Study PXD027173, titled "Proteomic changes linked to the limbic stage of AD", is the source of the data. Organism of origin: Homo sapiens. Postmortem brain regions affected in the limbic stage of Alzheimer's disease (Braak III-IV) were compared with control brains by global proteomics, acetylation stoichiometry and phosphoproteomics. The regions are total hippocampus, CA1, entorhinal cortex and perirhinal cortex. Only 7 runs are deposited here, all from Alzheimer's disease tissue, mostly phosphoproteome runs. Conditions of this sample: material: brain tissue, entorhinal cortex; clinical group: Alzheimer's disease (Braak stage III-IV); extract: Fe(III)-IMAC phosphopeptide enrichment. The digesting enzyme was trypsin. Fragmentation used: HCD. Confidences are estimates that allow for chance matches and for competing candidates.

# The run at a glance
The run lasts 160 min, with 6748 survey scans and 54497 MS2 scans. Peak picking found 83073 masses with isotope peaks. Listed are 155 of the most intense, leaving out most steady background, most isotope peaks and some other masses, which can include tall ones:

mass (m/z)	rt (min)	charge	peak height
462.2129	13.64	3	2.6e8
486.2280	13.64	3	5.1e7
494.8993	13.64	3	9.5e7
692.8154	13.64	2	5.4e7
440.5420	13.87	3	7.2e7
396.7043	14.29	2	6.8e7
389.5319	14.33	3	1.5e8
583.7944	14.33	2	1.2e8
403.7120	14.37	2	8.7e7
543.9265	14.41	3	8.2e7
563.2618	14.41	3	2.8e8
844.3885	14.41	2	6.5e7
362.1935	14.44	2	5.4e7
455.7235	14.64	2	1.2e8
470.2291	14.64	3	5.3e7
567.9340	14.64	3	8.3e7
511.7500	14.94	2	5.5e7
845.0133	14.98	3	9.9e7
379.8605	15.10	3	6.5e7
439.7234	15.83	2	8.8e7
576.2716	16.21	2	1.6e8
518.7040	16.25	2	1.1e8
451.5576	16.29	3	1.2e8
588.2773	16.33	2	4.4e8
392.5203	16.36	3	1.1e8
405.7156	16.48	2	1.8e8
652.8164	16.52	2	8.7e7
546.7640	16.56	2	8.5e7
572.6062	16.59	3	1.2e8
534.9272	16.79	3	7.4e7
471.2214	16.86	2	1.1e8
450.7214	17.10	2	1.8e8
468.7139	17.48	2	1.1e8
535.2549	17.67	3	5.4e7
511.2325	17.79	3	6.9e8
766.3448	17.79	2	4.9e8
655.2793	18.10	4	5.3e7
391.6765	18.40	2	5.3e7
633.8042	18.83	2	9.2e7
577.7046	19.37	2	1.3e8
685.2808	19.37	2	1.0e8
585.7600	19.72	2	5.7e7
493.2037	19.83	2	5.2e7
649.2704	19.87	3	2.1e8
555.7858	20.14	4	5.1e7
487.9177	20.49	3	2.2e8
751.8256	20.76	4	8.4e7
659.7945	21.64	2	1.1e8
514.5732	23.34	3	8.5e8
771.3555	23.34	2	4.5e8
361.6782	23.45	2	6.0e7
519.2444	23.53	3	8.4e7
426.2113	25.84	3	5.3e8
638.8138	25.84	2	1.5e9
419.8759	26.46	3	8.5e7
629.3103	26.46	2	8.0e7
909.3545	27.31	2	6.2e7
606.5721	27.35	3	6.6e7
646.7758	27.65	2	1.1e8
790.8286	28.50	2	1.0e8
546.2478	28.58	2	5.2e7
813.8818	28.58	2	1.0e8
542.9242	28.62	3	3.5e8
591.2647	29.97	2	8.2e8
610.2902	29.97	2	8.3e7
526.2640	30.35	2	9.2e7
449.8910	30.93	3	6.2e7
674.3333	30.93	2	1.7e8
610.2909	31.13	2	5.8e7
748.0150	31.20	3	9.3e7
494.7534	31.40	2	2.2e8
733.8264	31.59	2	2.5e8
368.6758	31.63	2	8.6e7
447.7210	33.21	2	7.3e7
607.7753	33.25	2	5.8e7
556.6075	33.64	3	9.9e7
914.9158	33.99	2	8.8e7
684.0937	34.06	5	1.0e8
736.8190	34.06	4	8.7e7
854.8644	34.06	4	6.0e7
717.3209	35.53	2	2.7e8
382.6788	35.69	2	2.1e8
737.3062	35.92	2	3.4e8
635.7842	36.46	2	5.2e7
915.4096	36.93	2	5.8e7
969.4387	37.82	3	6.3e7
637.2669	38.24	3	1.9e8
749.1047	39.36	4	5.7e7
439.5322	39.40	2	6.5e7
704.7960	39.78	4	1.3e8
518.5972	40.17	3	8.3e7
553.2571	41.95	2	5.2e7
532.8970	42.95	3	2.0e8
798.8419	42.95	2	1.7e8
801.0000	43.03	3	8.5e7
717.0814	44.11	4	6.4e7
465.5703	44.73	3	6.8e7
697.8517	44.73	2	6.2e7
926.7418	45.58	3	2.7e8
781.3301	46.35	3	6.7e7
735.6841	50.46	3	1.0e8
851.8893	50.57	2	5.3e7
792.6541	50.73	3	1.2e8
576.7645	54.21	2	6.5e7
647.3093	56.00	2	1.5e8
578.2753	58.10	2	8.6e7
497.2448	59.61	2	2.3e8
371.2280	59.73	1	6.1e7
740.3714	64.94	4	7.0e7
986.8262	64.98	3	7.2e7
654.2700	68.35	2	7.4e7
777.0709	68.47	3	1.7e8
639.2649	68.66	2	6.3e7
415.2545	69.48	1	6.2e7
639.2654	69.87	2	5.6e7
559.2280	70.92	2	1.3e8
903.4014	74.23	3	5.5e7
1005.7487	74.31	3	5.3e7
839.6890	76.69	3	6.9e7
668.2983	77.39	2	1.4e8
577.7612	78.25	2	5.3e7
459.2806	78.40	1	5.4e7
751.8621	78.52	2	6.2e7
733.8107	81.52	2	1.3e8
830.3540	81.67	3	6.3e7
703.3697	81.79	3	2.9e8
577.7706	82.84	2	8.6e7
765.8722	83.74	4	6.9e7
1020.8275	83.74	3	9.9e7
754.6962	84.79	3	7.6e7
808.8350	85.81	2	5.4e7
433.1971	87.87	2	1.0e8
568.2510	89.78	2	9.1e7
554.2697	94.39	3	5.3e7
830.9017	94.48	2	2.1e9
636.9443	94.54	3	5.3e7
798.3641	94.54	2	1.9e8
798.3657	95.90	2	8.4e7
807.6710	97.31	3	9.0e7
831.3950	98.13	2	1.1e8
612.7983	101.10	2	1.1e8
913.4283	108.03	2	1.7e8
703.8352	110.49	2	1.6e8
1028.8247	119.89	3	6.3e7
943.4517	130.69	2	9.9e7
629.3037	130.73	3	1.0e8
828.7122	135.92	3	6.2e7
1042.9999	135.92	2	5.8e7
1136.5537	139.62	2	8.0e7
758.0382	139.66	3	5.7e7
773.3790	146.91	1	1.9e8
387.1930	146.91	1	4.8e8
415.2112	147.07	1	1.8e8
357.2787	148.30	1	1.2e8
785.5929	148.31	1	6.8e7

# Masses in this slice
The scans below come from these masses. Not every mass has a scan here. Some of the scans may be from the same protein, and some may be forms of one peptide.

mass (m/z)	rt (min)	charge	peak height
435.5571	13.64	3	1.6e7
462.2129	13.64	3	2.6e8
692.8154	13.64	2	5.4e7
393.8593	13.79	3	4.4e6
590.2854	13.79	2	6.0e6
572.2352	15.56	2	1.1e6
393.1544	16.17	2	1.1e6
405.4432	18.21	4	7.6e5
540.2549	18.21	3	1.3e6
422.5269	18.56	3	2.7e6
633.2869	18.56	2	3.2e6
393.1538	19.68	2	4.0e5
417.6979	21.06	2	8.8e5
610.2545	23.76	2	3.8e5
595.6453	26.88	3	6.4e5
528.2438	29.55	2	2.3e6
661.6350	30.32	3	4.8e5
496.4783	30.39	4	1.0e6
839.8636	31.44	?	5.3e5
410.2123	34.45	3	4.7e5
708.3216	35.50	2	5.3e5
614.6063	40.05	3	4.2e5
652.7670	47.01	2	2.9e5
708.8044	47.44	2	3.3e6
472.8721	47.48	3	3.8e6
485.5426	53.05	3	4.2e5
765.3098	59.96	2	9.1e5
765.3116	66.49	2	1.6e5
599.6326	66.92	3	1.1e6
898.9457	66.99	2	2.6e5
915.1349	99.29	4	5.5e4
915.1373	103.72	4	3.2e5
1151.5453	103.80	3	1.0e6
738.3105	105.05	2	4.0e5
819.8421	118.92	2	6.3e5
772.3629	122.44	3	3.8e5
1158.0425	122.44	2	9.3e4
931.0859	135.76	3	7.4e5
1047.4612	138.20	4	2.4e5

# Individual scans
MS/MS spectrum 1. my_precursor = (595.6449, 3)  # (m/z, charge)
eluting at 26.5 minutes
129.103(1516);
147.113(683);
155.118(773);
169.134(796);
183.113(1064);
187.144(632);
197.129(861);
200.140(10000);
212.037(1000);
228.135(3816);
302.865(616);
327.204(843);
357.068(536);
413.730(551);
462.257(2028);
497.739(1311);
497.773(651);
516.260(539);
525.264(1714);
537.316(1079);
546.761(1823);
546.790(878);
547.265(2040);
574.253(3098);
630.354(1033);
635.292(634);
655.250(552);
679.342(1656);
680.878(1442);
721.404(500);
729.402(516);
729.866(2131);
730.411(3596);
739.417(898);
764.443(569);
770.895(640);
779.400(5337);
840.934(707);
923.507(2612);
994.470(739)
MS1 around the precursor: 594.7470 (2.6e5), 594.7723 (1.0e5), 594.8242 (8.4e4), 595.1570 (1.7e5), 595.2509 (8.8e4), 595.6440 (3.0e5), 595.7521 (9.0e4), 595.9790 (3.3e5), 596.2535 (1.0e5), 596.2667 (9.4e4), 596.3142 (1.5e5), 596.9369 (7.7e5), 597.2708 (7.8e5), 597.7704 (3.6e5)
Peak identities: 200.140 a_2, 228.135 b_2, 327.204 b_3, 413.730 y_8^2, 462.257 y_9^2, 630.354 y_12-H3PO4^2, 679.342 y_12^2, 680.878 y_13-H3PO4^2, 729.402 y_7, 729.866 y_13^2, 730.411 y_14-H3PO4^2, 764.443 b_7-H3PO4, 779.400 y_14^2, 923.507 y_9
Rank 1: NIVTPRT[+79.9663]PPPSQGKGR
Match confidence: good, 90%

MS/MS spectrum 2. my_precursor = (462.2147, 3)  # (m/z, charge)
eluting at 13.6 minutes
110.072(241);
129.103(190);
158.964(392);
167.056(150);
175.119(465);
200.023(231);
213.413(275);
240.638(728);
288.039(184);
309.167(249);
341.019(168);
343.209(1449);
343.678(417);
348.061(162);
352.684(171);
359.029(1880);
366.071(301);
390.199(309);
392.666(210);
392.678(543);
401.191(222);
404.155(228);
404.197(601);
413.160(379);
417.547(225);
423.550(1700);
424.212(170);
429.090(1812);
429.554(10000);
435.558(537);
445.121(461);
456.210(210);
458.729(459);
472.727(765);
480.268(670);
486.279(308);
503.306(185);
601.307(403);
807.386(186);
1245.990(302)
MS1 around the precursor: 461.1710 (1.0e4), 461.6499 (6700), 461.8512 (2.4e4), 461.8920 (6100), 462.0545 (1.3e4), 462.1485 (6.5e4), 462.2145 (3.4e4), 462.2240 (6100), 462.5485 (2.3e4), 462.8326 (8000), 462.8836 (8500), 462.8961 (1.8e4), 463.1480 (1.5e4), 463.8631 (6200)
Peak identities: 110.072 Imm-H, 175.119 y_1, 240.638 y_4^2, 309.167 y_5^2, 343.209 y_3, 343.678 y_6-H3PO4^2, 392.666 y_6^2, 401.191 y_7-H3PO4^2, 404.197 b_8-H3PO4^2, 429.554 precursor-H3PO4^3, 456.210 precursor-H2O^3, 472.727 b_9-H3PO4^2, 480.268 y_4, 486.279 b_5, 601.307 b_6, 807.386 b_8-H3PO4
Rank 1: RGSGKDS[+79.9663]HHPAR
Match confidence: firm, 99%

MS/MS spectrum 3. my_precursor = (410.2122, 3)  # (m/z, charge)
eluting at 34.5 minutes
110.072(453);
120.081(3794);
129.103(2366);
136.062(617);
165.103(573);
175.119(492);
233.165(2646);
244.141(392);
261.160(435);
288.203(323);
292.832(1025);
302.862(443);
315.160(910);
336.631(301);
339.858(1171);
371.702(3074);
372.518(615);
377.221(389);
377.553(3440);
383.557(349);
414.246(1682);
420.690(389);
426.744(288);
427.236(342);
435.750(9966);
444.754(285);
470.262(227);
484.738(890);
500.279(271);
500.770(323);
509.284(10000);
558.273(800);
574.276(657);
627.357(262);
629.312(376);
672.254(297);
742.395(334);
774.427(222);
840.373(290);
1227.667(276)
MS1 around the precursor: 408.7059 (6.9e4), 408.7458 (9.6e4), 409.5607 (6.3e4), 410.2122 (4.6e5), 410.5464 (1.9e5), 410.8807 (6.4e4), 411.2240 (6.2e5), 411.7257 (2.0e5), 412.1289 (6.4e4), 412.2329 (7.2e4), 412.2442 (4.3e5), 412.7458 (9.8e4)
Peak identities: 120.081 Imm-F, 175.119 y_1, 233.165 a_2, 244.141 y_2-H3PO4, 261.160 b_2, 315.160 y_6-H3PO4^2, 371.702 y_7-H3PO4^2, 372.518 y_9^3, 377.553 precursor-H3PO4^3, 420.690 y_7^2, 435.750 b_8-NH3^2, 484.738 y_8^2, 509.284 y_9-H3PO4^2, 558.273 y_9^2, 629.312 y_6-H3PO4, 742.395 y_7-H3PO4, 840.373 y_7
Rank 1: IFKLGGRDS[+79.9663]R
Match confidence: firm, 99%

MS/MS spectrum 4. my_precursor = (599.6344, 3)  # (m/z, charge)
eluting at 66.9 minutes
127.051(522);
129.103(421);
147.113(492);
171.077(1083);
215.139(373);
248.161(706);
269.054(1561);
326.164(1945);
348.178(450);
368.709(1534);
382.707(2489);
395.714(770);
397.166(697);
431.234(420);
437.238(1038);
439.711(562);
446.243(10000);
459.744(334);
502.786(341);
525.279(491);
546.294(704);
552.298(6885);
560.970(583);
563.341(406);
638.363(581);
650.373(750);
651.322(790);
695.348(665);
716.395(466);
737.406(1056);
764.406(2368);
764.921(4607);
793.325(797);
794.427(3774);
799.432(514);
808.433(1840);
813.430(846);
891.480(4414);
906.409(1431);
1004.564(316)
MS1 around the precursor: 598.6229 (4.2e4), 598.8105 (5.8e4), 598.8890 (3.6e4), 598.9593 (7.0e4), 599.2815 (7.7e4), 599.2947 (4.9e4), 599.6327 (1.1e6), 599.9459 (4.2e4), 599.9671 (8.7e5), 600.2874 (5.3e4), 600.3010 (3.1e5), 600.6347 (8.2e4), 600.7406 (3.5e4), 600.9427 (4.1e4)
Peak identities: 129.103 y_1-H2O, 147.113 y_1, 171.077 b_2-H3PO4, 215.139 TL internal, 248.161 y_2, 269.054 b_2, 348.178 b_7-H3PO4^2, 397.166 b_7^2, 437.238 y_9-H2O^2, 446.243 y_9^2, 502.786 y_10^2, 525.279 b_11-H3PO4^2, 563.341 y_5, 638.363 PGRVDL internal, 650.373 y_6, 695.348 b_7-H3PO4, 716.395 y_14^2, 737.406 y_7, 764.921 y_15^2, 793.325 b_7, 794.427 y_8, 799.432 y_16-H3PO4^2, 808.433 b_8-H3PO4, 891.480 y_9, 906.409 b_8, 1004.564 y_10
Rank 1: TS[+79.9663]PGRVDLPGSSTTLTK
Match confidence: firm, 99%

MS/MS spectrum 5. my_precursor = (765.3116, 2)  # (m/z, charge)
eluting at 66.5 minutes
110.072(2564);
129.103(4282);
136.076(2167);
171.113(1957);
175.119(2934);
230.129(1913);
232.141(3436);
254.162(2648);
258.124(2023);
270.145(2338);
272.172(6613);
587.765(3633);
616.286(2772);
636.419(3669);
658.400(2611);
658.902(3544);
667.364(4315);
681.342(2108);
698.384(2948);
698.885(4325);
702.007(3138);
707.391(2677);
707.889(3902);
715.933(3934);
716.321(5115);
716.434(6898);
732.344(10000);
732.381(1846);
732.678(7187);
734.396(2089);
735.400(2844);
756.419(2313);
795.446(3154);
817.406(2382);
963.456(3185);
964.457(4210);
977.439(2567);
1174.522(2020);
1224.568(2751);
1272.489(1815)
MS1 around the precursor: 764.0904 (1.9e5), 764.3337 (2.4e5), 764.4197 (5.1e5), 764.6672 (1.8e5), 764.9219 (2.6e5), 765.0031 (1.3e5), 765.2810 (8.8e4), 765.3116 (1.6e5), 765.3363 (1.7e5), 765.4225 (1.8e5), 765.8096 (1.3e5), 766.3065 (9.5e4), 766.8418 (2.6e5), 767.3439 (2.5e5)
Peak identities: 175.119 y_1, 230.129 a_2, 254.162 y_2-H2O, 258.124 b_2, 272.172 y_2, 587.765 y_10-H3PO4^2, 716.321 precursor-H3PO4^2, 817.406 y_7, 977.439 y_8, 1174.522 y_10-H3PO4, 1272.489 y_10
Rank 1: AWS[+79.9663]QC[+57.0215]STEEVPR
Match confidence: good, 90%

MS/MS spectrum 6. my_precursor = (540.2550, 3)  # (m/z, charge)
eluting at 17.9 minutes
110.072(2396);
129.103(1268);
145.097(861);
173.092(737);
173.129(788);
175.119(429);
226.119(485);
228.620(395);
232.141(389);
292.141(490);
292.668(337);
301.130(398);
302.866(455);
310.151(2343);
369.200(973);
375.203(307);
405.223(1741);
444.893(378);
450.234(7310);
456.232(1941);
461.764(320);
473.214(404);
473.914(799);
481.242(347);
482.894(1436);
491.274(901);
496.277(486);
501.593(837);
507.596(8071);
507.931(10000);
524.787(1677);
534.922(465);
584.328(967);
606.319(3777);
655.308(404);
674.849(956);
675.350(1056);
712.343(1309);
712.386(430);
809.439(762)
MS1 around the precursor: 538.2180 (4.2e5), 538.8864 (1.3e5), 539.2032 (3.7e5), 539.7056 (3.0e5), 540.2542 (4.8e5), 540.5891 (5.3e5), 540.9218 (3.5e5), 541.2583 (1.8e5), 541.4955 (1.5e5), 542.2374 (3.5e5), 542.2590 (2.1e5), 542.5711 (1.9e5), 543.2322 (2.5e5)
Peak identities: 110.072 Imm-H, 145.097 a_2, 173.092 b_2, 175.119 y_1, 226.119 PQ internal, 228.620 y_4^2, 232.141 y_2, 292.141 b_3-H2O, 292.668 y_5^2, 301.130 HY internal, 310.151 b_3, 369.200 y_3, 405.223 y_7^2, 456.232 y_4, 461.764 y_8^2, 473.214 b_4, 482.894 y_12^3, 496.277 y_9-H3PO4^2, 507.596 precursor-H3PO4^3, 507.931 precursor-H3PO4^3 13C, 524.787 y_10-H3PO4^2, 584.328 y_5, 606.319 y_11-H3PO4^2, 655.308 y_11^2, 674.849 y_12-H3PO4^2, 675.350 y_12-H3PO4^2 13C, 712.343 b_7-H3PO4, 712.386 y_6, 809.439 y_7
Rank 1: TAHYGS[+79.9663]LPQKSHGR
Match confidence: firm, 99%

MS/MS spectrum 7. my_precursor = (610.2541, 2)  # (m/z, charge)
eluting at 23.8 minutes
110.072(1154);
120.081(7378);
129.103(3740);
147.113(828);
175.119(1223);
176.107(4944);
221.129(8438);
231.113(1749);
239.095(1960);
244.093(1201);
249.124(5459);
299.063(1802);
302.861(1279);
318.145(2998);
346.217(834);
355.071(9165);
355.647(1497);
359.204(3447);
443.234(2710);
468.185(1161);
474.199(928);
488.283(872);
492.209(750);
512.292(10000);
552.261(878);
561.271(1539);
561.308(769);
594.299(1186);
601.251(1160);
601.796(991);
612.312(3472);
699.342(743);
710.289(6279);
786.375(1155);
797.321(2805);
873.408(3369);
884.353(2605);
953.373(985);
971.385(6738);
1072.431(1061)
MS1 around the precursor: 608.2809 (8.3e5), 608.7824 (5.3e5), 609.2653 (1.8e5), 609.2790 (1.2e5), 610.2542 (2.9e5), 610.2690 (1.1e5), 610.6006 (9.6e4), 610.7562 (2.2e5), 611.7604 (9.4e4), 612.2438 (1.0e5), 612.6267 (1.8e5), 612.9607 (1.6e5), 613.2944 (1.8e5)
Peak identities: 120.081 Imm-F, 175.119 y_1, 221.129 a_2, 231.113 b_2-H2O, 249.124 b_2, 318.145 b_3-H2O, 355.647 y_6^2, 359.204 y_3, 492.209 b_5-H2O, 561.271 precursor-H3PO4^2, 601.251 precursor-H2O^2, 612.312 y_6-H3PO4, 699.342 y_7-H3PO4, 710.289 y_6, 786.375 y_8-H3PO4, 797.321 y_7, 873.408 y_9-H3PO4, 884.353 y_8, 953.373 y_9-H2O, 971.385 y_9, 1072.431 y_10
Rank 1: FTSSSPSS[+79.9663]PSR
Match confidence: good, 85%
Close rivals: FTSSSPS[+79.9663]SPSR - speculative, 15%
The peaks do not settle the modification site.

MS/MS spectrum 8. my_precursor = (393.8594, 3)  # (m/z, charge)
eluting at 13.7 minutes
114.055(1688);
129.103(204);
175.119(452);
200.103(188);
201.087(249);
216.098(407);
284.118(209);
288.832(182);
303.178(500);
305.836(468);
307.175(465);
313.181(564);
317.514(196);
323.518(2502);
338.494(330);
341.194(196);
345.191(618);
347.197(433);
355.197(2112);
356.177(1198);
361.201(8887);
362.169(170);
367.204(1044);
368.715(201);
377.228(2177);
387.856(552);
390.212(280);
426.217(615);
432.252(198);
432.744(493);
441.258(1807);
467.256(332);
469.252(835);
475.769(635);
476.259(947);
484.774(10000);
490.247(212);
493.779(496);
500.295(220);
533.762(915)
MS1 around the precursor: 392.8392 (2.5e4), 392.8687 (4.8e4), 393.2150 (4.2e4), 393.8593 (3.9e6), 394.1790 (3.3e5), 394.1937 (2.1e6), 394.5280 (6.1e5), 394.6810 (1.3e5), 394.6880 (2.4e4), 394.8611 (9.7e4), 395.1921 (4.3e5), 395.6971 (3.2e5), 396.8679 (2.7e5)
Peak identities: 114.055 b_1, 175.119 y_1, 201.087 b_2, 216.098 SQ internal, 284.118 y_4^2, 303.178 y_2, 307.175 b_5^2, 313.181 y_5-H3PO4^2, 356.177 y_8^3, 361.201 precursor-H3PO4^3, 362.169 y_5^2, 377.228 y_6-H3PO4^2, 387.856 precursor-H2O^3, 390.212 b_7-H3PO4^2, 426.217 y_6^2, 441.258 y_7-H3PO4^2, 469.252 y_4-H3PO4, 484.774 y_8-H3PO4^2, 490.247 y_7^2, 500.295 SQKR internal, 533.762 y_8^2
Rank 1: [+42.0106]-ASQKRPS[+79.9663]QR
Match confidence: firm, 99%

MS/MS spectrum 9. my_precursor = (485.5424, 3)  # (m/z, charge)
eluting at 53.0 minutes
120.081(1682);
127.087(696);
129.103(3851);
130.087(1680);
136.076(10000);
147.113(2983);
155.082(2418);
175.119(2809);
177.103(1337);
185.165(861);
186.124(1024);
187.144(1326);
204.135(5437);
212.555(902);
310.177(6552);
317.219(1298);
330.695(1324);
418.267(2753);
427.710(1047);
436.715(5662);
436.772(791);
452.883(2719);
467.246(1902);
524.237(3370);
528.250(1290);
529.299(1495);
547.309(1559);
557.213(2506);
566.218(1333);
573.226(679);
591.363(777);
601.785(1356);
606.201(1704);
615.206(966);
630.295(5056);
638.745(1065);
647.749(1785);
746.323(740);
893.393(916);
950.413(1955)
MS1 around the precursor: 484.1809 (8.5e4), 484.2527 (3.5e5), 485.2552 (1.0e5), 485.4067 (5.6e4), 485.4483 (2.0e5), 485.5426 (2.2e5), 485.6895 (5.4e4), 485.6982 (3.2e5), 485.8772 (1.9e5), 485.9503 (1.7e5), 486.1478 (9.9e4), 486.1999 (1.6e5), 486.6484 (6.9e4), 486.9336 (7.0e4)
Peak identities: 120.081 Imm-F, 127.087 a_2, 129.103 y_1-H2O, 130.087 y_1-NH3, 136.076 Imm-Y, 147.113 y_1, 155.082 b_2, 310.177 y_2, 452.883 precursor-H3PO4^3, 524.237 b_11-H3PO4^2, 528.250 y_10-H3PO4^2, 573.226 b_11^2, 601.785 y_11-H3PO4^2, 630.295 y_12-H3PO4^2
Rank 1: PGFGYGGRAS[+79.9663]DYK
Match confidence: good, 90%

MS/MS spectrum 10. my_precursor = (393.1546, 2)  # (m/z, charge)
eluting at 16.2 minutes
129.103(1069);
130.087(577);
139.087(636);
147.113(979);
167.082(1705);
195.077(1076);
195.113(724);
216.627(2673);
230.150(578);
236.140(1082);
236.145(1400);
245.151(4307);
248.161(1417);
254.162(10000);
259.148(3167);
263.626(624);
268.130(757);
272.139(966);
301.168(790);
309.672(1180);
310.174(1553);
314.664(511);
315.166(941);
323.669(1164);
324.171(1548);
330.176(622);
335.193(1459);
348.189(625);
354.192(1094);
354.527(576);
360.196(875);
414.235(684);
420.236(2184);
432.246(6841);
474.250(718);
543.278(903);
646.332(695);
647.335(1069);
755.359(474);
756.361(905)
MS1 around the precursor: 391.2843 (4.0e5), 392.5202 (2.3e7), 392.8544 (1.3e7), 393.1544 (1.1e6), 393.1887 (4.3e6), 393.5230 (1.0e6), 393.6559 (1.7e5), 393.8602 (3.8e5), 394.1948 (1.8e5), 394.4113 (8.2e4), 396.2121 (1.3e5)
Peak identities: 272.139 y_5-H3PO4^2, 474.250 y_4, 543.278 y_5-H3PO4
Rank 1: SGS[+79.9663]PMAR
Match confidence: good, 90%

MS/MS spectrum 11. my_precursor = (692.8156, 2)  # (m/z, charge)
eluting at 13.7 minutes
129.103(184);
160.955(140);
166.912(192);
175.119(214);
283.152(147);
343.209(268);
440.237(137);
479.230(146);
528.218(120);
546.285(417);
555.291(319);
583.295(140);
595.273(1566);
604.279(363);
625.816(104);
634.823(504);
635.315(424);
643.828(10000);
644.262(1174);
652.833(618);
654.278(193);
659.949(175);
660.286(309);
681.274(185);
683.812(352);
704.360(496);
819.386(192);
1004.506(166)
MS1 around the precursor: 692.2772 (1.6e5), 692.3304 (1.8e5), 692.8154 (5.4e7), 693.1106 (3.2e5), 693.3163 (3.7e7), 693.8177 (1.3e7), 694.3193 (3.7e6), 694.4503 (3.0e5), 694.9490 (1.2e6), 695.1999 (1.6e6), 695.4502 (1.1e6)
Peak identities: 175.119 y_1, 283.152 b_3-H3PO4, 343.209 y_3, 583.295 b_6-H3PO4, 643.828 precursor-H3PO4^2, 681.274 b_6, 683.812 precursor-H2O^2, 704.360 y_6, 819.386 y_7, 1004.506 y_9
Rank 1: RGS[+79.9663]GKDSHHPAR
Match confidence: good, 90%

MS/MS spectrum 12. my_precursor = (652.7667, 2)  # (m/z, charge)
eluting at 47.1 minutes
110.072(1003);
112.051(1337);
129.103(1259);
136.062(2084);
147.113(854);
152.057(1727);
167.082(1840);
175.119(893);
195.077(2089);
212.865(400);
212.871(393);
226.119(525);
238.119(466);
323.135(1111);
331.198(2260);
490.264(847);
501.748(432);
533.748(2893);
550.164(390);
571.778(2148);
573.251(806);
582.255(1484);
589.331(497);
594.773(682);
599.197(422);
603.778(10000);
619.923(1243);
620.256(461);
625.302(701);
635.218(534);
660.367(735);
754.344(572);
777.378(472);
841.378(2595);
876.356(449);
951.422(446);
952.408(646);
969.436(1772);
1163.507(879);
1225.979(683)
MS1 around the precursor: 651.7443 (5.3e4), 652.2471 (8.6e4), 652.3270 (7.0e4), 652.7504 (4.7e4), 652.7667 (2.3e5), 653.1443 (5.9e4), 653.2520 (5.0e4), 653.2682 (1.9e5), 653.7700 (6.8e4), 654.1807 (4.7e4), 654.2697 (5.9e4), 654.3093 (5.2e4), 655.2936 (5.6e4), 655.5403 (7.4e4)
Peak identities: 129.103 y_1-H2O, 147.113 y_1, 226.119 PQ internal, 238.119 b_3-H3PO4, 331.198 y_3, 501.748 y_9-CH4SO^2, 533.748 y_9^2, 582.255 b_6-H3PO4, 603.778 precursor-H3PO4^2, 625.302 y_5, 754.344 y_6, 777.378 y_7-CH4SO, 841.378 y_7, 876.356 b_8-H3PO4, 951.422 y_8-H2O, 952.408 y_8-NH3, 969.436 y_8
Rank 1: AS[+79.9663]PQSEFM[+15.9949]PSK
Match confidence: firm, 99%

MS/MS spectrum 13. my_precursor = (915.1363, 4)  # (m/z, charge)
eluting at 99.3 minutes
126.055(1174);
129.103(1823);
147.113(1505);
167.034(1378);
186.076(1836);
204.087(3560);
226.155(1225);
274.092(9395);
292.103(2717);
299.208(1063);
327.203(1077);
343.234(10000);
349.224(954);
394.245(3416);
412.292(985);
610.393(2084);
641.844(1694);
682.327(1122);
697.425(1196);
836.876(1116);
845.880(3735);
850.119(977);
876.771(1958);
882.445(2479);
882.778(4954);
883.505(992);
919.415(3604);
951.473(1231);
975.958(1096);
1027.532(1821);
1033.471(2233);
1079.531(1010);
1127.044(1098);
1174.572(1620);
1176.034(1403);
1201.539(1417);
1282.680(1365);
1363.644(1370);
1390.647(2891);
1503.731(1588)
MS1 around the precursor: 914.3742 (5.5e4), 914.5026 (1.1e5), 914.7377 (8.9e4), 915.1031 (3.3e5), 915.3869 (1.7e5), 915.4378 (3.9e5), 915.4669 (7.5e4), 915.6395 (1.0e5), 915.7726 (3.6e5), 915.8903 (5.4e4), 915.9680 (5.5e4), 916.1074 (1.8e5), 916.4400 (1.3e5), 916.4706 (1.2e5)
Peak identities: 226.155 b_2, 836.876 y_15-H2O^2, 845.880 y_15^2, 919.415 y_16^2, 975.958 y_17^2, 1033.471 y_18^2
Rank 1: KPAT[+79.9663]PAEDDEDDDIDLFGSDNEEEDKEAAQLR
Match confidence: tentative, 60%

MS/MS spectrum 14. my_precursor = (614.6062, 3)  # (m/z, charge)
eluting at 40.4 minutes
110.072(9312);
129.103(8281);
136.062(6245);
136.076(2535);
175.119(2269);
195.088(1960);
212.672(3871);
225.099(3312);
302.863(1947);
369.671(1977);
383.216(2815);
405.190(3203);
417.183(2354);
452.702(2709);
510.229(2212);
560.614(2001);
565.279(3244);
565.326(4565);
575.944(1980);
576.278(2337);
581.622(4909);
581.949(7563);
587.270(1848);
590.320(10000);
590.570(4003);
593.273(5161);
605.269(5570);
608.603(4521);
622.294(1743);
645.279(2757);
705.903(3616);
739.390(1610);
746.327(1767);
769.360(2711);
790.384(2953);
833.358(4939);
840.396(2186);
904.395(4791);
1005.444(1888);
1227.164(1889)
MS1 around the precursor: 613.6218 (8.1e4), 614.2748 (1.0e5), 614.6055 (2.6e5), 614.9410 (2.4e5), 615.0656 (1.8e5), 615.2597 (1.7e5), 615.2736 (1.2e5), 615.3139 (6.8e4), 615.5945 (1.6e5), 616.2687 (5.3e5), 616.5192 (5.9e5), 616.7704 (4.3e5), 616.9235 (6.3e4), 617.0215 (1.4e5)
Peak identities: 110.072 Imm-H, 136.076 Imm-Y, 175.119 y_1, 195.088 b_2, 383.216 y_3, 417.183 y_7^2, 452.702 y_8^2, 581.949 precursor-H3PO4^3, 593.273 precursor-CH4SO^3, 608.603 precursor-H2O^3, 645.279 y_5, 739.390 b_7-H3PO4, 746.327 y_6, 769.360 y_7-CH4SO, 833.358 y_7, 840.396 y_8-CH4SO, 904.395 y_8, 1005.444 y_9
Rank 1: HGS[+79.9663]KYLATASTM[+15.9949]DHAR
Match confidence: good, 90%
Close rivals: HGSKY[+79.9663]LATASTM[+15.9949]DHAR - speculative, 10%
The peaks do not settle the modification site.

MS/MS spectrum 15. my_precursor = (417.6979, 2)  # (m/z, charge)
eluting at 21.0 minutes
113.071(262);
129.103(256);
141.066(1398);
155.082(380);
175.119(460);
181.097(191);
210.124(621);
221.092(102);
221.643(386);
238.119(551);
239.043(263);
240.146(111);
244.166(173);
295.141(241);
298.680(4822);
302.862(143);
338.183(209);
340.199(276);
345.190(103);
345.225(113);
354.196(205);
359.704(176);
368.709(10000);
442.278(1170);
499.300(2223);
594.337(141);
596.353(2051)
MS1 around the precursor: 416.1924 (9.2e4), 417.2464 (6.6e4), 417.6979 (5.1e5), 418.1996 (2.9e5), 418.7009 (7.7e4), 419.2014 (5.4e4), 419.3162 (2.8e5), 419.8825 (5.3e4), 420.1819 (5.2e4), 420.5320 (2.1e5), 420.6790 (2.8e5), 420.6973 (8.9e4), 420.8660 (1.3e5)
Peak identities: 141.066 b_2-H3PO4, 155.082 PG internal, 175.119 y_1, 221.643 y_4^2, 238.119 b_3-H3PO4, 239.043 b_2, 295.141 b_4-H3PO4, 298.680 y_6^2, 340.199 y_7-H3PO4^2, 345.225 y_3, 368.709 precursor-H3PO4^2, 442.278 y_4, 499.300 y_5, 596.353 y_6
Rank 1: GT[+79.9663]PGPAVR
Match confidence: firm, 99%

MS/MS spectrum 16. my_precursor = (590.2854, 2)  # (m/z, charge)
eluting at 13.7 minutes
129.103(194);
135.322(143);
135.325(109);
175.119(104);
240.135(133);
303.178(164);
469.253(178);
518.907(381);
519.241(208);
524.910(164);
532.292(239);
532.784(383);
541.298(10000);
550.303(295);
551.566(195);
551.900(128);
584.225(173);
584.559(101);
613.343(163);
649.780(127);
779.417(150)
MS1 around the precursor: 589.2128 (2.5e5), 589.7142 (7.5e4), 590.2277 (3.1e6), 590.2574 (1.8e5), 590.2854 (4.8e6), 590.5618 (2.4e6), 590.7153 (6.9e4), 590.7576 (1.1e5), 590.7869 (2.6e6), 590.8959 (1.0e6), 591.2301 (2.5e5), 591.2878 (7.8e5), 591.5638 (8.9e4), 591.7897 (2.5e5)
Peak identities: 175.119 y_1, 303.178 y_2, 469.253 y_4-H3PO4, 541.298 precursor-H3PO4^2, 613.343 b_5, 779.417 b_7-H3PO4
Rank 1: [+42.0106]-ASQKRPS[+79.9663]QR
Match confidence: good, 90%

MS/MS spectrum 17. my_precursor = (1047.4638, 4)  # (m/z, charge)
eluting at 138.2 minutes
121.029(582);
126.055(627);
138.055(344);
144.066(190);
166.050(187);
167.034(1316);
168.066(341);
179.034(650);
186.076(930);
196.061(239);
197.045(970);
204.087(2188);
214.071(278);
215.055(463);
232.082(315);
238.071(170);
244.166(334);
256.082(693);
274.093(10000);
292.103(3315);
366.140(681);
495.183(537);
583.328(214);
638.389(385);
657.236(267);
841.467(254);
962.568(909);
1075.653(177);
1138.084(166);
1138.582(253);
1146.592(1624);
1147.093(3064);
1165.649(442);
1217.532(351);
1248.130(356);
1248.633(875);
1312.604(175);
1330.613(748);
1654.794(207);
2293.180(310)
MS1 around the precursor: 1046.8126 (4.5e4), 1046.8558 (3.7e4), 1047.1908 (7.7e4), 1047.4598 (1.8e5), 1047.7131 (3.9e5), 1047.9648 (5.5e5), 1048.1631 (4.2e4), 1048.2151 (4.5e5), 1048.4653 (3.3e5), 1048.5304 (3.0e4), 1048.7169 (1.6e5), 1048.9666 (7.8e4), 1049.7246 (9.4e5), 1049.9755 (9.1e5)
Peak identities: no assignments
Rank 1: unassigned

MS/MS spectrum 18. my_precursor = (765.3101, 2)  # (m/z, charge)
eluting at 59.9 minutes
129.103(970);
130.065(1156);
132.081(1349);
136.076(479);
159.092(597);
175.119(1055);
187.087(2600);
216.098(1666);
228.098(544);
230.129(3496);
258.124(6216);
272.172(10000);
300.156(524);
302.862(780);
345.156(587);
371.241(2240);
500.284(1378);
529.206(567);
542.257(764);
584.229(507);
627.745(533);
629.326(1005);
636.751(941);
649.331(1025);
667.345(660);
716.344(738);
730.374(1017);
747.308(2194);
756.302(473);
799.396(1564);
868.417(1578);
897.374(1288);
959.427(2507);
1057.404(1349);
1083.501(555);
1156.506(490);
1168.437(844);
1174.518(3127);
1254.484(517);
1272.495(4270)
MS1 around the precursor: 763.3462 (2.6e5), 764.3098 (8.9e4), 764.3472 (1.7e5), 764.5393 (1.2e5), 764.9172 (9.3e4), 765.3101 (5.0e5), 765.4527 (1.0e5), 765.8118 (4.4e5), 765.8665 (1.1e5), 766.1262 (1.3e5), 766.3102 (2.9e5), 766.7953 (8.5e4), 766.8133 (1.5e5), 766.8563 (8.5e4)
Same precursor as scan 5, but 7 min earlier. A modification may sit on another residue here, which would move the fragments between the two sites. Shared peaks include scan 5's b_2, y_1, y_2 and y_10.
Peak identities: 159.092 Imm-W, 175.119 y_1, 216.098 SQ internal, 230.129 a_2, 258.124 b_2, 272.172 y_2, 345.156 b_3, 371.241 y_3, 500.284 y_4, 529.206 y_8^2, 584.229 y_9-H2O^2, 627.745 y_10-H2O^2, 629.326 y_5, 636.751 y_10^2, 730.374 y_6, 756.302 precursor-H2O^2, 799.396 y_7-H3PO4, 897.374 y_7, 959.427 y_8-H3PO4, 1057.404 y_8, 1168.437 y_9-NH3, 1174.518 y_10-H3PO4, 1254.484 y_10-H2O, 1272.495 y_10
Rank 1: AWSQC[+57.0215]S[+79.9663]TEEVPR
Match confidence: good, 95%

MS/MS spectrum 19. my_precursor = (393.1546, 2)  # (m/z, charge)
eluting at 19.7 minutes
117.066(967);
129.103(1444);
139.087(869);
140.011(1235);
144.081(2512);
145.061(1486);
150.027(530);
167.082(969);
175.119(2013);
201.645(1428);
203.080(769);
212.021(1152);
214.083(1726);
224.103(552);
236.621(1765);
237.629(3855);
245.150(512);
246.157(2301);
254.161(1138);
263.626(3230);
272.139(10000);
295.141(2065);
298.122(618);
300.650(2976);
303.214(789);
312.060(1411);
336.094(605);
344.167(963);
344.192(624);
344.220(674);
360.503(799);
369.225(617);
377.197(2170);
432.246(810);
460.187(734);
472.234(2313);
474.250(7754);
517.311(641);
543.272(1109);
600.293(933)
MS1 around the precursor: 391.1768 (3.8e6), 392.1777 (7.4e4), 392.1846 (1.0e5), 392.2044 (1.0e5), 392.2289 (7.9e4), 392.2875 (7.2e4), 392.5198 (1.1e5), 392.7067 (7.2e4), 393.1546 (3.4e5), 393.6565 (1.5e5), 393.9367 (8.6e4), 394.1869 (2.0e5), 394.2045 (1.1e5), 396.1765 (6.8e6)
Peak identities: 117.066 a_2, 145.061 b_2, 175.119 y_1, 214.083 b_3-H3PO4, 237.629 y_4^2, 246.157 y_2, 272.139 y_5-H3PO4^2, 300.650 y_6-H3PO4^2, 312.060 b_3, 344.167 precursor-H3PO4^2, 377.197 y_3, 474.250 y_4, 543.272 y_5-H3PO4, 600.293 y_6-H3PO4
Rank 1: SGS[+79.9663]PMAR
Match confidence: firm, 99%

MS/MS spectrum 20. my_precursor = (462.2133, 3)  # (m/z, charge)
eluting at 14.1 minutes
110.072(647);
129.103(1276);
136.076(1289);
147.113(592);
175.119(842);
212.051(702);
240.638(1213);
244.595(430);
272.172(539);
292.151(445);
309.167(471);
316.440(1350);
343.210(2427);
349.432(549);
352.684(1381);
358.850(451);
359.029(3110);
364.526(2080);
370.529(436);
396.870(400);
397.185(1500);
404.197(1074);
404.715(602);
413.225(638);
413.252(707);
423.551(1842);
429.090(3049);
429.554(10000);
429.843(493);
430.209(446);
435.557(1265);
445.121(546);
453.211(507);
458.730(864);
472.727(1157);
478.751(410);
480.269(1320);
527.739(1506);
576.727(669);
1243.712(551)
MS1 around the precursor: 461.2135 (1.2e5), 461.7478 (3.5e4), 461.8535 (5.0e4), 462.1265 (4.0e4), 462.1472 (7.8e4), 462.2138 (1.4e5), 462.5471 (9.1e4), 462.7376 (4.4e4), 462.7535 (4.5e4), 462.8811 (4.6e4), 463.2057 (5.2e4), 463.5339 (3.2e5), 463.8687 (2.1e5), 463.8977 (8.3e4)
Same precursor as scan 2. A modification may sit on another residue here, which would move the fragments between the two sites. Recurring here: that scan's y_1, y_3, y_4, y_4^2 and y_5^2.
Peak identities: 110.072 Imm-H, 175.119 y_1, 240.638 y_4^2, 292.151 b_6-H3PO4^2, 309.167 y_5^2, 343.210 y_3, 352.684 y_6^2, 404.197 b_8-H3PO4^2, 429.554 precursor-H3PO4^3, 472.727 b_9-H3PO4^2, 480.269 y_4
Rank 1: RGS[+79.9663]GKDSHHPAR
Match confidence: good, 85%

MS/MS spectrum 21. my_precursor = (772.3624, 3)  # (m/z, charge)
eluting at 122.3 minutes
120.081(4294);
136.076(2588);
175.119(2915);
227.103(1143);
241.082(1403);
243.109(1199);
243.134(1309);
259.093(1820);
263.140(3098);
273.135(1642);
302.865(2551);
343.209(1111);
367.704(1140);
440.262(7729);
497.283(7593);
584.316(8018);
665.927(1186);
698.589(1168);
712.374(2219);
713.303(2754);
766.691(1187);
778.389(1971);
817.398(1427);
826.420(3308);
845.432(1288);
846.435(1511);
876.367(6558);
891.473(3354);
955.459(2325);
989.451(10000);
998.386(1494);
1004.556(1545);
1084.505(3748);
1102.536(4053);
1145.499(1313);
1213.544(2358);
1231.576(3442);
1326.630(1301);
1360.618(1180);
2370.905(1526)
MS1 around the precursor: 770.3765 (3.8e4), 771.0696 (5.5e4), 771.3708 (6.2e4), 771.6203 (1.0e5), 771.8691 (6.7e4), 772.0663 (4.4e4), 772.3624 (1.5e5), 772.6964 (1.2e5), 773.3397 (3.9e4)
Peak identities: 120.081 Imm-F, 136.076 Imm-Y, 175.119 y_1, 241.082 EE-H2O internal, 243.109 NQ internal, 243.134 IE internal, 259.093 EE internal, 343.209 y_3, 440.262 y_4, 497.283 y_5, 584.316 y_6, 712.374 y_7, 713.303 b_5, 766.691 precursor-NH3^3, 778.389 b_6-H3PO4, 817.398 b_13-H3PO4^2, 826.420 y_8, 876.367 b_6, 891.473 b_7-H3PO4, 955.459 y_9, 989.451 b_7, 1004.556 b_8-H3PO4, 1084.505 y_10, 1102.536 b_8, 1213.544 y_11, 1231.576 b_9, 1326.630 y_12, 1360.618 b_10
Rank 1: RFS[+79.9663]IEYLLEEENQSGPPAR
Match confidence: firm, 99%

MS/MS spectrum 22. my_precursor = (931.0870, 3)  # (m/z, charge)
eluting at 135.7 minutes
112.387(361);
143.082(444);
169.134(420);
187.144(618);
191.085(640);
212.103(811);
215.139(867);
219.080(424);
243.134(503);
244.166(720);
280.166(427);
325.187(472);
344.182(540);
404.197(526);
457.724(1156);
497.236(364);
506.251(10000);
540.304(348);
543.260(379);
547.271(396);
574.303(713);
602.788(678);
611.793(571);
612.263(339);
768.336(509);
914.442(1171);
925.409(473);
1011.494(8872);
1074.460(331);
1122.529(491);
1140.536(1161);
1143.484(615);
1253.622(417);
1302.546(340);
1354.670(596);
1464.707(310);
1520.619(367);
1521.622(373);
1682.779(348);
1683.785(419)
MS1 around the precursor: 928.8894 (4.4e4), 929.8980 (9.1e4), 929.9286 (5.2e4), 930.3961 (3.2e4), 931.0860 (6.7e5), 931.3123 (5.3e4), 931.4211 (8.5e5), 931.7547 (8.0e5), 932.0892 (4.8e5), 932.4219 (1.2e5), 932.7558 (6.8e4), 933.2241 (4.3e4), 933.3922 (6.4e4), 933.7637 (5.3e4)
Peak identities: 187.144 TL-CO internal, 191.085 a_2, 212.103 PN internal, 215.139 TL internal, 219.080 b_2, 243.134 LE internal, 244.166 y_2, 325.187 PNL internal, 344.182 TLE internal, 404.197 y_3, 457.724 y_8^2, 497.236 PNLGD internal, 506.251 y_9^2, 540.304 PVTLE internal, 543.260 b_5, 574.303 y_5, 612.263 PNLGDD internal, 914.442 y_8, 925.409 precursor-NH3^3, 1011.494 y_9, 1074.460 b_10, 1122.529 y_10-H2O, 1140.536 y_10, 1143.484 b_11-H3PO4, 1253.622 y_11, 1354.670 y_12, 1520.619 b_14-H2O, 1521.622 b_14-H2O 13C, 1682.779 b_16-H3PO4, 1683.785 b_16-H3PO4 13C
Rank 1: SMPNLGDDMLS[+79.9663]PVTLEPPQN[+0.9840]GLC[+57.0215]PK
Match confidence: good, 85%

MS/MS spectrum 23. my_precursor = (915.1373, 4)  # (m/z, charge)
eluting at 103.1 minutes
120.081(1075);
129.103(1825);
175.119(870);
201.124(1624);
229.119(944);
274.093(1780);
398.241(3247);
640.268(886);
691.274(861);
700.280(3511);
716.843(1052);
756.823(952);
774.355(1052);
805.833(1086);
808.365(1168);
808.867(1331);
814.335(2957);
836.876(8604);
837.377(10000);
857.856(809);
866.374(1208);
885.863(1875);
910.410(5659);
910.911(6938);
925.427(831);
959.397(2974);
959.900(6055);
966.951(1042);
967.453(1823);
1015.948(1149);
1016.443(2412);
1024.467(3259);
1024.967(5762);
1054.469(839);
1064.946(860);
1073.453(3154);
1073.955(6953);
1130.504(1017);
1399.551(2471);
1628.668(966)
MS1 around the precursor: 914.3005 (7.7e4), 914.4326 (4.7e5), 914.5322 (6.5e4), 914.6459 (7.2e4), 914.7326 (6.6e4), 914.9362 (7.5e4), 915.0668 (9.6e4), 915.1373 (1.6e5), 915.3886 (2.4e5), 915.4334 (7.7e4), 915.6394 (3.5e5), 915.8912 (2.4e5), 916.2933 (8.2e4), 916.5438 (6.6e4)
Peak identities: 120.081 Imm-F, 175.119 y_1, 201.124 DI-CO internal, 229.119 DI internal, 398.241 b_4, 691.274 b_13-H2O^2, 700.280 b_13^2, 756.823 b_14^2, 808.365 y_14-H3PO4^2, 808.867 y_14-H3PO4^2 13C, 814.335 b_15^2, 836.876 y_15-H3PO4^2, 837.377 y_15-H3PO4^2 13C, 885.863 y_15^2, 910.410 y_16-H3PO4^2, 910.911 y_16-H3PO4^2 13C, 925.427 b_9, 959.397 y_16^2, 959.900 y_16^2 13C, 966.951 y_17-H3PO4^2, 967.453 y_17-H3PO4^2 13C, 1015.948 y_17^2, 1016.443 y_17^2 13C, 1024.467 y_18-H3PO4^2, 1024.967 y_18-H3PO4^2 13C, 1054.469 b_10, 1064.946 b_20-H3PO4^2, 1073.453 y_18^2, 1073.955 y_18^2 13C, 1399.551 b_13
Rank 1: KPATPAEDDEDDDIDLFGS[+79.9663]DNEEEDKEAAQLR
Match confidence: good, 90%

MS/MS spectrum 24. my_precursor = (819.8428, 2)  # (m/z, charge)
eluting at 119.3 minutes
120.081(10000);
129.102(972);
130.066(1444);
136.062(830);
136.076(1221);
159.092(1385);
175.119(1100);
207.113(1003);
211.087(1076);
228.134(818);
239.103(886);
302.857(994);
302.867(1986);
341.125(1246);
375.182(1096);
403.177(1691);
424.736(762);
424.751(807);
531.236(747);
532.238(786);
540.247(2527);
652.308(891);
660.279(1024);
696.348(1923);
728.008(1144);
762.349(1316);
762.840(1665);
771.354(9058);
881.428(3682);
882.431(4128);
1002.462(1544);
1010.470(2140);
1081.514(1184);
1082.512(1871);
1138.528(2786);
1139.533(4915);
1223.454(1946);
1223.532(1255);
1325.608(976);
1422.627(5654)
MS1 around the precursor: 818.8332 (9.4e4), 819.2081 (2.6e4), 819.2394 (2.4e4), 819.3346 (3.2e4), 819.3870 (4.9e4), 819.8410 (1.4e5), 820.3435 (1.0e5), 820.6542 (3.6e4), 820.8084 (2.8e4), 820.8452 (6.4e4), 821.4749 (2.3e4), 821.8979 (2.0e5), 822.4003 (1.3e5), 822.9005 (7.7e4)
Peak identities: 120.081 Imm-F, 136.076 Imm-Y, 159.092 Imm-W, 239.103 y_2, 403.177 b_3-H3PO4, 531.236 b_5-H3PO4, 540.247 y_5, 660.279 b_6-H3PO4, 696.348 y_6, 881.428 y_8, 882.431 y_8 13C, 1010.470 y_9, 1081.514 y_10, 1138.528 y_11
Rank 1: FS[+79.9663]WGAEGQRPGFGY
Match confidence: firm, 99%

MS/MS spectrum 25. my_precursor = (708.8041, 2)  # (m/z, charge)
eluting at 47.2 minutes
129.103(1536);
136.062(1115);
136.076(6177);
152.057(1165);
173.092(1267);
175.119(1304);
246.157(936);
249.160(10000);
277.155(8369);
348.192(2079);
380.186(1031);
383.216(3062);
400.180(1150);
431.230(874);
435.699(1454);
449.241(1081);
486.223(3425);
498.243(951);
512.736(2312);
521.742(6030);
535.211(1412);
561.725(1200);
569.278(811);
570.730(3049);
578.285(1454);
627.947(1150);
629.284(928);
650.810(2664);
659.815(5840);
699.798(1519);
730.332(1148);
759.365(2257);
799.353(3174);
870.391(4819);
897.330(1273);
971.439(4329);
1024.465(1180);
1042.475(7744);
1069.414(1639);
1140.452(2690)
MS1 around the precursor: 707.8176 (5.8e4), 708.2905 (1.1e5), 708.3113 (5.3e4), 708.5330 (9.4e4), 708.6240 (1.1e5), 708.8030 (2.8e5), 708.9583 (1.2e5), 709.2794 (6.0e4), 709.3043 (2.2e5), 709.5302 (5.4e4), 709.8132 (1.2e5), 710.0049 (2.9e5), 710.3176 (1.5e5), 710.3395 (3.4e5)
Peak identities: 136.076 Imm-Y, 173.092 AT internal, 175.119 y_1, 246.157 y_2, 249.160 a_2, 277.155 b_2, 348.192 b_3, 383.216 y_3, 400.180 y_7-H3PO4^2, 431.230 b_4-H2O, 435.699 y_8-H3PO4^2, 449.241 b_4, 486.223 y_9-H3PO4^2, 498.243 y_4, 521.742 y_10-H3PO4^2, 535.211 y_9^2, 561.725 y_10-H2O^2, 570.730 y_10^2, 578.285 y_11-H3PO4^2, 629.284 y_5, 659.815 precursor-H3PO4^2, 699.798 precursor-H2O^2, 730.332 y_6, 799.353 y_7-H3PO4, 870.391 y_8-H3PO4, 897.330 y_7, 971.439 y_9-H3PO4, 1042.475 y_10-H3PO4, 1069.414 y_9, 1140.452 y_10
Rank 1: YLATAS[+79.9663]TMDHAR
Match confidence: firm, 98%

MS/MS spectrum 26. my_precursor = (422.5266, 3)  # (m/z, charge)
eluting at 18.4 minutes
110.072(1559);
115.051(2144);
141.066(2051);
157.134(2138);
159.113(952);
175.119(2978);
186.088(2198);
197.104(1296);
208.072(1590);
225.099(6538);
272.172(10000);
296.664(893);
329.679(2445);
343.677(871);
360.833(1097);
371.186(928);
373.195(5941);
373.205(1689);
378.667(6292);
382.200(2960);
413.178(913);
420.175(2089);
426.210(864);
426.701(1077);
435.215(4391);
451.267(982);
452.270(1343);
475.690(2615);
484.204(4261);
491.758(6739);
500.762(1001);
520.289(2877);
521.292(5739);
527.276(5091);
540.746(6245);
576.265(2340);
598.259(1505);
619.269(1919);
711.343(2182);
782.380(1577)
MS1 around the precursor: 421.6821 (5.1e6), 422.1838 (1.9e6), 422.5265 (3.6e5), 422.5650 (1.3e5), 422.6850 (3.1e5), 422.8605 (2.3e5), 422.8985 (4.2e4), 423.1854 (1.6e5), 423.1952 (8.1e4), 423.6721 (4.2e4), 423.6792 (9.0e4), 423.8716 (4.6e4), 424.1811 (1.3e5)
Peak identities: 115.051 b_2, 175.119 y_1, 186.088 b_3, 272.172 y_2, 360.833 y_8^3, 371.186 y_6-H3PO4^2, 420.175 y_6^2, 435.215 y_7-H3PO4^2, 475.690 y_7-NH3^2, 484.204 y_7^2, 491.758 y_8-H3PO4^2, 527.276 y_9-H3PO4^2, 540.746 y_8^2, 576.265 y_9^2
Rank 1: GGALQDRES[+79.9663]PR
Match confidence: firm, 99%

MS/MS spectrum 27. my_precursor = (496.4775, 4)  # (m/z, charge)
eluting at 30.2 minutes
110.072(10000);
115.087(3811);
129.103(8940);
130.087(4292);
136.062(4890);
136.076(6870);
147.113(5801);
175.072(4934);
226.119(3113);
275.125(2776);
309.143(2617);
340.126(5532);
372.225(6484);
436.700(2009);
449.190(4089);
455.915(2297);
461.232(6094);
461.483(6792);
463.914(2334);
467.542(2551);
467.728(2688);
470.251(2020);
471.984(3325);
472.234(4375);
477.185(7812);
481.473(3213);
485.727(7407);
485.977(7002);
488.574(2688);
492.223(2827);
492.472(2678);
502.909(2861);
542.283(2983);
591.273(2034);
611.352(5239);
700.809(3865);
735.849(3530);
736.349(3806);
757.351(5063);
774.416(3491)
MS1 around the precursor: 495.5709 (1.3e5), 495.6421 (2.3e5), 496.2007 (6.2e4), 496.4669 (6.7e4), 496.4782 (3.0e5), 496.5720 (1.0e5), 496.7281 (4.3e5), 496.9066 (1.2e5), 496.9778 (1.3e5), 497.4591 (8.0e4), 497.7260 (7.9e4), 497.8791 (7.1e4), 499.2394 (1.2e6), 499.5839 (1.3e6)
Peak identities: 110.072 Imm-H, 129.103 y_1-H2O, 130.087 y_1-NH3, 136.076 Imm-Y, 147.113 y_1, 175.072 a_2, 340.126 b_3, 372.225 y_3, 436.700 y_7^2, 449.190 a_4, 477.185 b_4, 542.283 y_10-H3PO4^2, 591.273 y_10^2, 611.352 y_6-H3PO4, 774.416 y_7-H3PO4
Rank 1: DSHHPARTAHYGS[+79.9663]LPQK isolated at M+1
Match confidence: good, 85%

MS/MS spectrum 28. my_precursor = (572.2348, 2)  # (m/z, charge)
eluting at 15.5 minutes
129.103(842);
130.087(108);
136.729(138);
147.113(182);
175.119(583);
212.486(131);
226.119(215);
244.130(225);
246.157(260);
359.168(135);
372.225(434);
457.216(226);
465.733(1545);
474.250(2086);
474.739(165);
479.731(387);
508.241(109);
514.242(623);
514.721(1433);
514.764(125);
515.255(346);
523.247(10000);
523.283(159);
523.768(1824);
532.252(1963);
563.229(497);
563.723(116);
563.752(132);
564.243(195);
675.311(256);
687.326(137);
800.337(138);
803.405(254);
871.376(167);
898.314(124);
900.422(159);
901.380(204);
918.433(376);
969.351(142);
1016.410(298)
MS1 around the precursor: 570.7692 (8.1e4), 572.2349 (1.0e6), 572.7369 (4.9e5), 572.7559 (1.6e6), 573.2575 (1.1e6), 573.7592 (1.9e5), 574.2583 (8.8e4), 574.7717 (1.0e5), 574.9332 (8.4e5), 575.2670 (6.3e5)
Compared with scan 19, this peptide measures about 358.16 Da heavier. The peaks in common include scan 19's y_1, y_2 and y_4.
Peak identities: 175.119 y_1, 246.157 y_2, 359.168 b_3, 465.733 y_9-H3PO4^2, 474.250 y_4, 514.721 y_9^2, 523.247 precursor-H3PO4^2, 563.229 precursor-H2O^2, 563.723 precursor-NH3^2, 687.326 y_7-H3PO4, 800.337 b_8-H3PO4, 871.376 b_9-H3PO4, 898.314 b_8, 969.351 b_9
Rank 1: DSRSGS[+79.9663]PMAR
Match confidence: fair, 75%
Close rivals: DSRS[+79.9663]GSPMAR - speculative, 20%
The peaks do not settle the modification site.

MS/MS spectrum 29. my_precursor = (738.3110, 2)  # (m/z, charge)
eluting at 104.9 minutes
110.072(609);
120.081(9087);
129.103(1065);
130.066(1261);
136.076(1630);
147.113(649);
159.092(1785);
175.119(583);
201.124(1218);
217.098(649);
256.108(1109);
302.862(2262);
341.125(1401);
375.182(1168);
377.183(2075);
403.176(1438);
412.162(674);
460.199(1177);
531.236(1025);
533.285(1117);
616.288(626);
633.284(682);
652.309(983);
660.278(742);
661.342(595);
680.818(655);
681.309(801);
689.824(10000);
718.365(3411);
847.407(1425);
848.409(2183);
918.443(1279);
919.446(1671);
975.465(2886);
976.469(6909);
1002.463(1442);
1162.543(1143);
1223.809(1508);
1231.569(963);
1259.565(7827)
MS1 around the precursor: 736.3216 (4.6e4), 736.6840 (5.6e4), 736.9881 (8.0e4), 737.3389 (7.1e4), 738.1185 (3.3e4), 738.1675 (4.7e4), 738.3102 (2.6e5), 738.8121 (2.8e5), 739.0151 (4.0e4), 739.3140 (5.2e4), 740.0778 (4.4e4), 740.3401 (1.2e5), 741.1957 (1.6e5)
Against scan 24, this peptide measures about 163.06 Da lighter. Moved by the same mass: that scan's y_5 to 377.183 (y_4 here), y_6 to 533.285 (y_5 here), y_8 to 718.365 (y_7 here), y_9 to 847.407 (y_8 here), y_10 to 918.443 (y_9 here).
Peak identities: 120.081 Imm-F, 159.092 Imm-W, 217.098 b_2-H3PO4, 377.183 y_4, 403.176 b_3-H3PO4, 460.199 b_4-H3PO4, 531.236 b_5-H3PO4, 533.285 y_5, 660.278 b_6-H3PO4, 661.342 y_6, 718.365 y_7, 847.407 y_8, 918.443 y_9, 975.465 y_10
Rank 1: FS[+79.9663]WGAEGQRPGFG
Match confidence: firm, 99%

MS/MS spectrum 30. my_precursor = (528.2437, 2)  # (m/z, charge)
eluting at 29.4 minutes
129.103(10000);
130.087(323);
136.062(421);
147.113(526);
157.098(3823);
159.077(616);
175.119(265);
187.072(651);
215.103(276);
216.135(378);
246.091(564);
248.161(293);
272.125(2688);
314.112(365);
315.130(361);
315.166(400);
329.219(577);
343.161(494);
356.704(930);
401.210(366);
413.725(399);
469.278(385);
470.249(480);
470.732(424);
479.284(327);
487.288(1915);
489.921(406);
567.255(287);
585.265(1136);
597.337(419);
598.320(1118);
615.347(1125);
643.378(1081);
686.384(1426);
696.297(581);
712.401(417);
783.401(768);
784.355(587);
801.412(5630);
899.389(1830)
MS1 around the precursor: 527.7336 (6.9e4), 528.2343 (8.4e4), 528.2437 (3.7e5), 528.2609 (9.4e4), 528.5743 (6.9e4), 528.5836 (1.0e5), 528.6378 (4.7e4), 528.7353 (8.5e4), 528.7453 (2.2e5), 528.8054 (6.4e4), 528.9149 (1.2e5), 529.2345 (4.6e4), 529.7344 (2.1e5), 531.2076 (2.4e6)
Peak identities: 129.103 a_2, 130.087 y_1-NH3, 147.113 y_1, 157.098 b_2, 159.077 GT internal, 187.072 DA internal, 215.103 VD internal, 216.135 y_2-H3PO4, 272.125 b_3, 314.112 y_2, 315.130 DAQ internal, 315.166 a_4, 329.219 y_3-H3PO4, 343.161 b_4, 401.210 y_8-H3PO4^2, 487.288 y_5-H3PO4, 567.255 y_5-H2O, 585.265 y_5, 615.347 y_6-H3PO4, 686.384 y_7-H3PO4, 696.297 y_6-NH3, 784.355 y_7, 801.412 y_8-H3PO4, 899.389 y_8
Rank 1: GVDAQGTLS[+79.9663]K
Match confidence: firm, 98%

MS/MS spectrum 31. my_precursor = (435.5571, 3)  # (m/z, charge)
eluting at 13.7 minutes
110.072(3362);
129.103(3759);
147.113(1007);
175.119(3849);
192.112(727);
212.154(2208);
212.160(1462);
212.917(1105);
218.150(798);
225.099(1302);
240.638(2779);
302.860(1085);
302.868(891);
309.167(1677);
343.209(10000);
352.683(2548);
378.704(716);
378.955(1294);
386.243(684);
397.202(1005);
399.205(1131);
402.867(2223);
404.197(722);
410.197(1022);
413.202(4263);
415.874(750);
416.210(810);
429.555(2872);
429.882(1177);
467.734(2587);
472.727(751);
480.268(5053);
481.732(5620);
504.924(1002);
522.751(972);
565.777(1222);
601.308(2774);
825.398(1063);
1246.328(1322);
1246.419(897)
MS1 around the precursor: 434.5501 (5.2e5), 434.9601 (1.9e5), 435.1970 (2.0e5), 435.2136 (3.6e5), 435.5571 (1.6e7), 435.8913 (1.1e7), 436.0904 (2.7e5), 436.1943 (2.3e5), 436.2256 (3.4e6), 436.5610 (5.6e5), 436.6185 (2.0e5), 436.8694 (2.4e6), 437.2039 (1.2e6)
Against scan 11, this peptide measures about 79.97 Da lighter. Shared peaks include that scan's y_1 and y_3. Shifted by that mass: scan 11's b_6 to 601.308.
Peak identities: 110.072 Imm-H, 175.119 y_1, 225.099 SH internal, 240.638 y_4^2, 309.167 y_5^2, 343.209 y_3, 352.683 y_6^2, 404.197 b_8-H2O^2, 410.197 y_7^2, 413.202 b_8^2, 429.555 precursor-H2O^3, 429.882 precursor-NH3^3, 472.727 b_9-H2O^2, 480.268 y_4, 481.732 b_9^2, 565.777 b_11^2, 601.308 b_6, 825.398 b_8
Rank 1: RGSGKDSHHPAR
Match confidence: firm, 99%

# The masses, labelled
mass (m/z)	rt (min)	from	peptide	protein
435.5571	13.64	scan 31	RGSGKDSHHPAR	MBP
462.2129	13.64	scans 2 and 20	RGSGKDS[+79.9663]HHPAR	MBP
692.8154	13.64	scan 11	RGS[+79.9663]GKDSHHPAR	MBP
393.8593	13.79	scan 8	[+42.0106]-ASQKRPS[+79.9663]QR	MBP
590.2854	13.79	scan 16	[+42.0106]-ASQKRPS[+79.9663]QR	MBP
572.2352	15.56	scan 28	DSRSGS[+79.9663]PMAR (site uncertain)	MBP
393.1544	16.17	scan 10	SGS[+79.9663]PMAR	MBP
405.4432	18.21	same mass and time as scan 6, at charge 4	TAHYGS[+79.9663]LPQKSHGR	MBP
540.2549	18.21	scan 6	TAHYGS[+79.9663]LPQKSHGR	MBP
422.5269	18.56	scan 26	GGALQDRES[+79.9663]PR	SORBS2
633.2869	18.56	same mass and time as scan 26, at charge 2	GGALQDRES[+79.9663]PR	SORBS2
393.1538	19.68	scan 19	SGS[+79.9663]PMAR	MBP
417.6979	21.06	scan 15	GT[+79.9663]PGPAVR	CAPN5
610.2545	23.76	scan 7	FTSSSPSS[+79.9663]PSR (site uncertain)	SORBS2
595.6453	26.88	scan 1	NIVTPRT[+79.9663]PPPSQGKGR	MBP
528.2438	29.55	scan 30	GVDAQGTLS[+79.9663]K	MBP
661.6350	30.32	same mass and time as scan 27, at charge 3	DSHHPARTAHYGS[+79.9663]LPQK isolated at M+1	MBP
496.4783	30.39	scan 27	DSHHPARTAHYGS[+79.9663]LPQK isolated at M+1	MBP
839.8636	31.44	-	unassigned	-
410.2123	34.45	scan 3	IFKLGGRDS[+79.9663]R	MBP
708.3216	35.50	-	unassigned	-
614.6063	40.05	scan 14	HGS[+79.9663]KYLATASTM[+15.9949]DHAR (site uncertain)	MBP
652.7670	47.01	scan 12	AS[+79.9663]PQSEFM[+15.9949]PSK	ANLN
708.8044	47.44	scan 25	YLATAS[+79.9663]TMDHAR	MBP
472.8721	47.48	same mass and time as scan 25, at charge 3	YLATAS[+79.9663]TMDHAR	MBP
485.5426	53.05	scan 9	PGFGYGGRAS[+79.9663]DYK	MBP
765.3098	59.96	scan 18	AWSQC[+57.0215]S[+79.9663]TEEVPR	SORBS2
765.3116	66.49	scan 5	AWS[+79.9663]QC[+57.0215]STEEVPR	SORBS2
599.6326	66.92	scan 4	TS[+79.9663]PGRVDLPGSSTTLTK	SORBS2
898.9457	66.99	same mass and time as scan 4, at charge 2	TS[+79.9663]PGRVDLPGSSTTLTK	SORBS2
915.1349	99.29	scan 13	KPAT[+79.9663]PAEDDEDDDIDLFGSDNEEEDKEAAQLR (uncertain)	EEF1D, if the peptide is right
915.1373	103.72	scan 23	KPATPAEDDEDDDIDLFGS[+79.9663]DNEEEDKEAAQLR	EEF1D
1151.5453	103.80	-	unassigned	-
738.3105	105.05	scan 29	FS[+79.9663]WGAEGQRPGFG	MBP
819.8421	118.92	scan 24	FS[+79.9663]WGAEGQRPGFGY	MBP
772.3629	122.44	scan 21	RFS[+79.9663]IEYLLEEENQSGPPAR	SORBS2
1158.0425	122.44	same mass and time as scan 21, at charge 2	RFS[+79.9663]IEYLLEEENQSGPPAR	SORBS2
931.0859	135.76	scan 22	SMPNLGDDMLS[+79.9663]PVTLEPPQN[+0.9840]GLC[+57.0215]PK	SORBS2
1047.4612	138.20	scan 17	unassigned	-

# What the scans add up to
- Scans 1, 2, 3, 6, 8, 9, 10, 11, 14, 16, 19, 20, 24, 25, 27, 28, 29, 30 and 31: 14 peptides of Myelin basic protein (MBP, P02686). These scans cover residues 135-159, 188-213, 226-241, 248-269 and 277-303 of its 304 residues.
- Scans 4, 5, 7, 18, 21, 22 and 26: 6 peptides of Sorbin and SH3 domain-containing protein 2 (SORBS2, O94875). These scans cover residues 277-293, 295-305, 492-503, 522-546, 548-566 and 830-840 of its 1100 residues.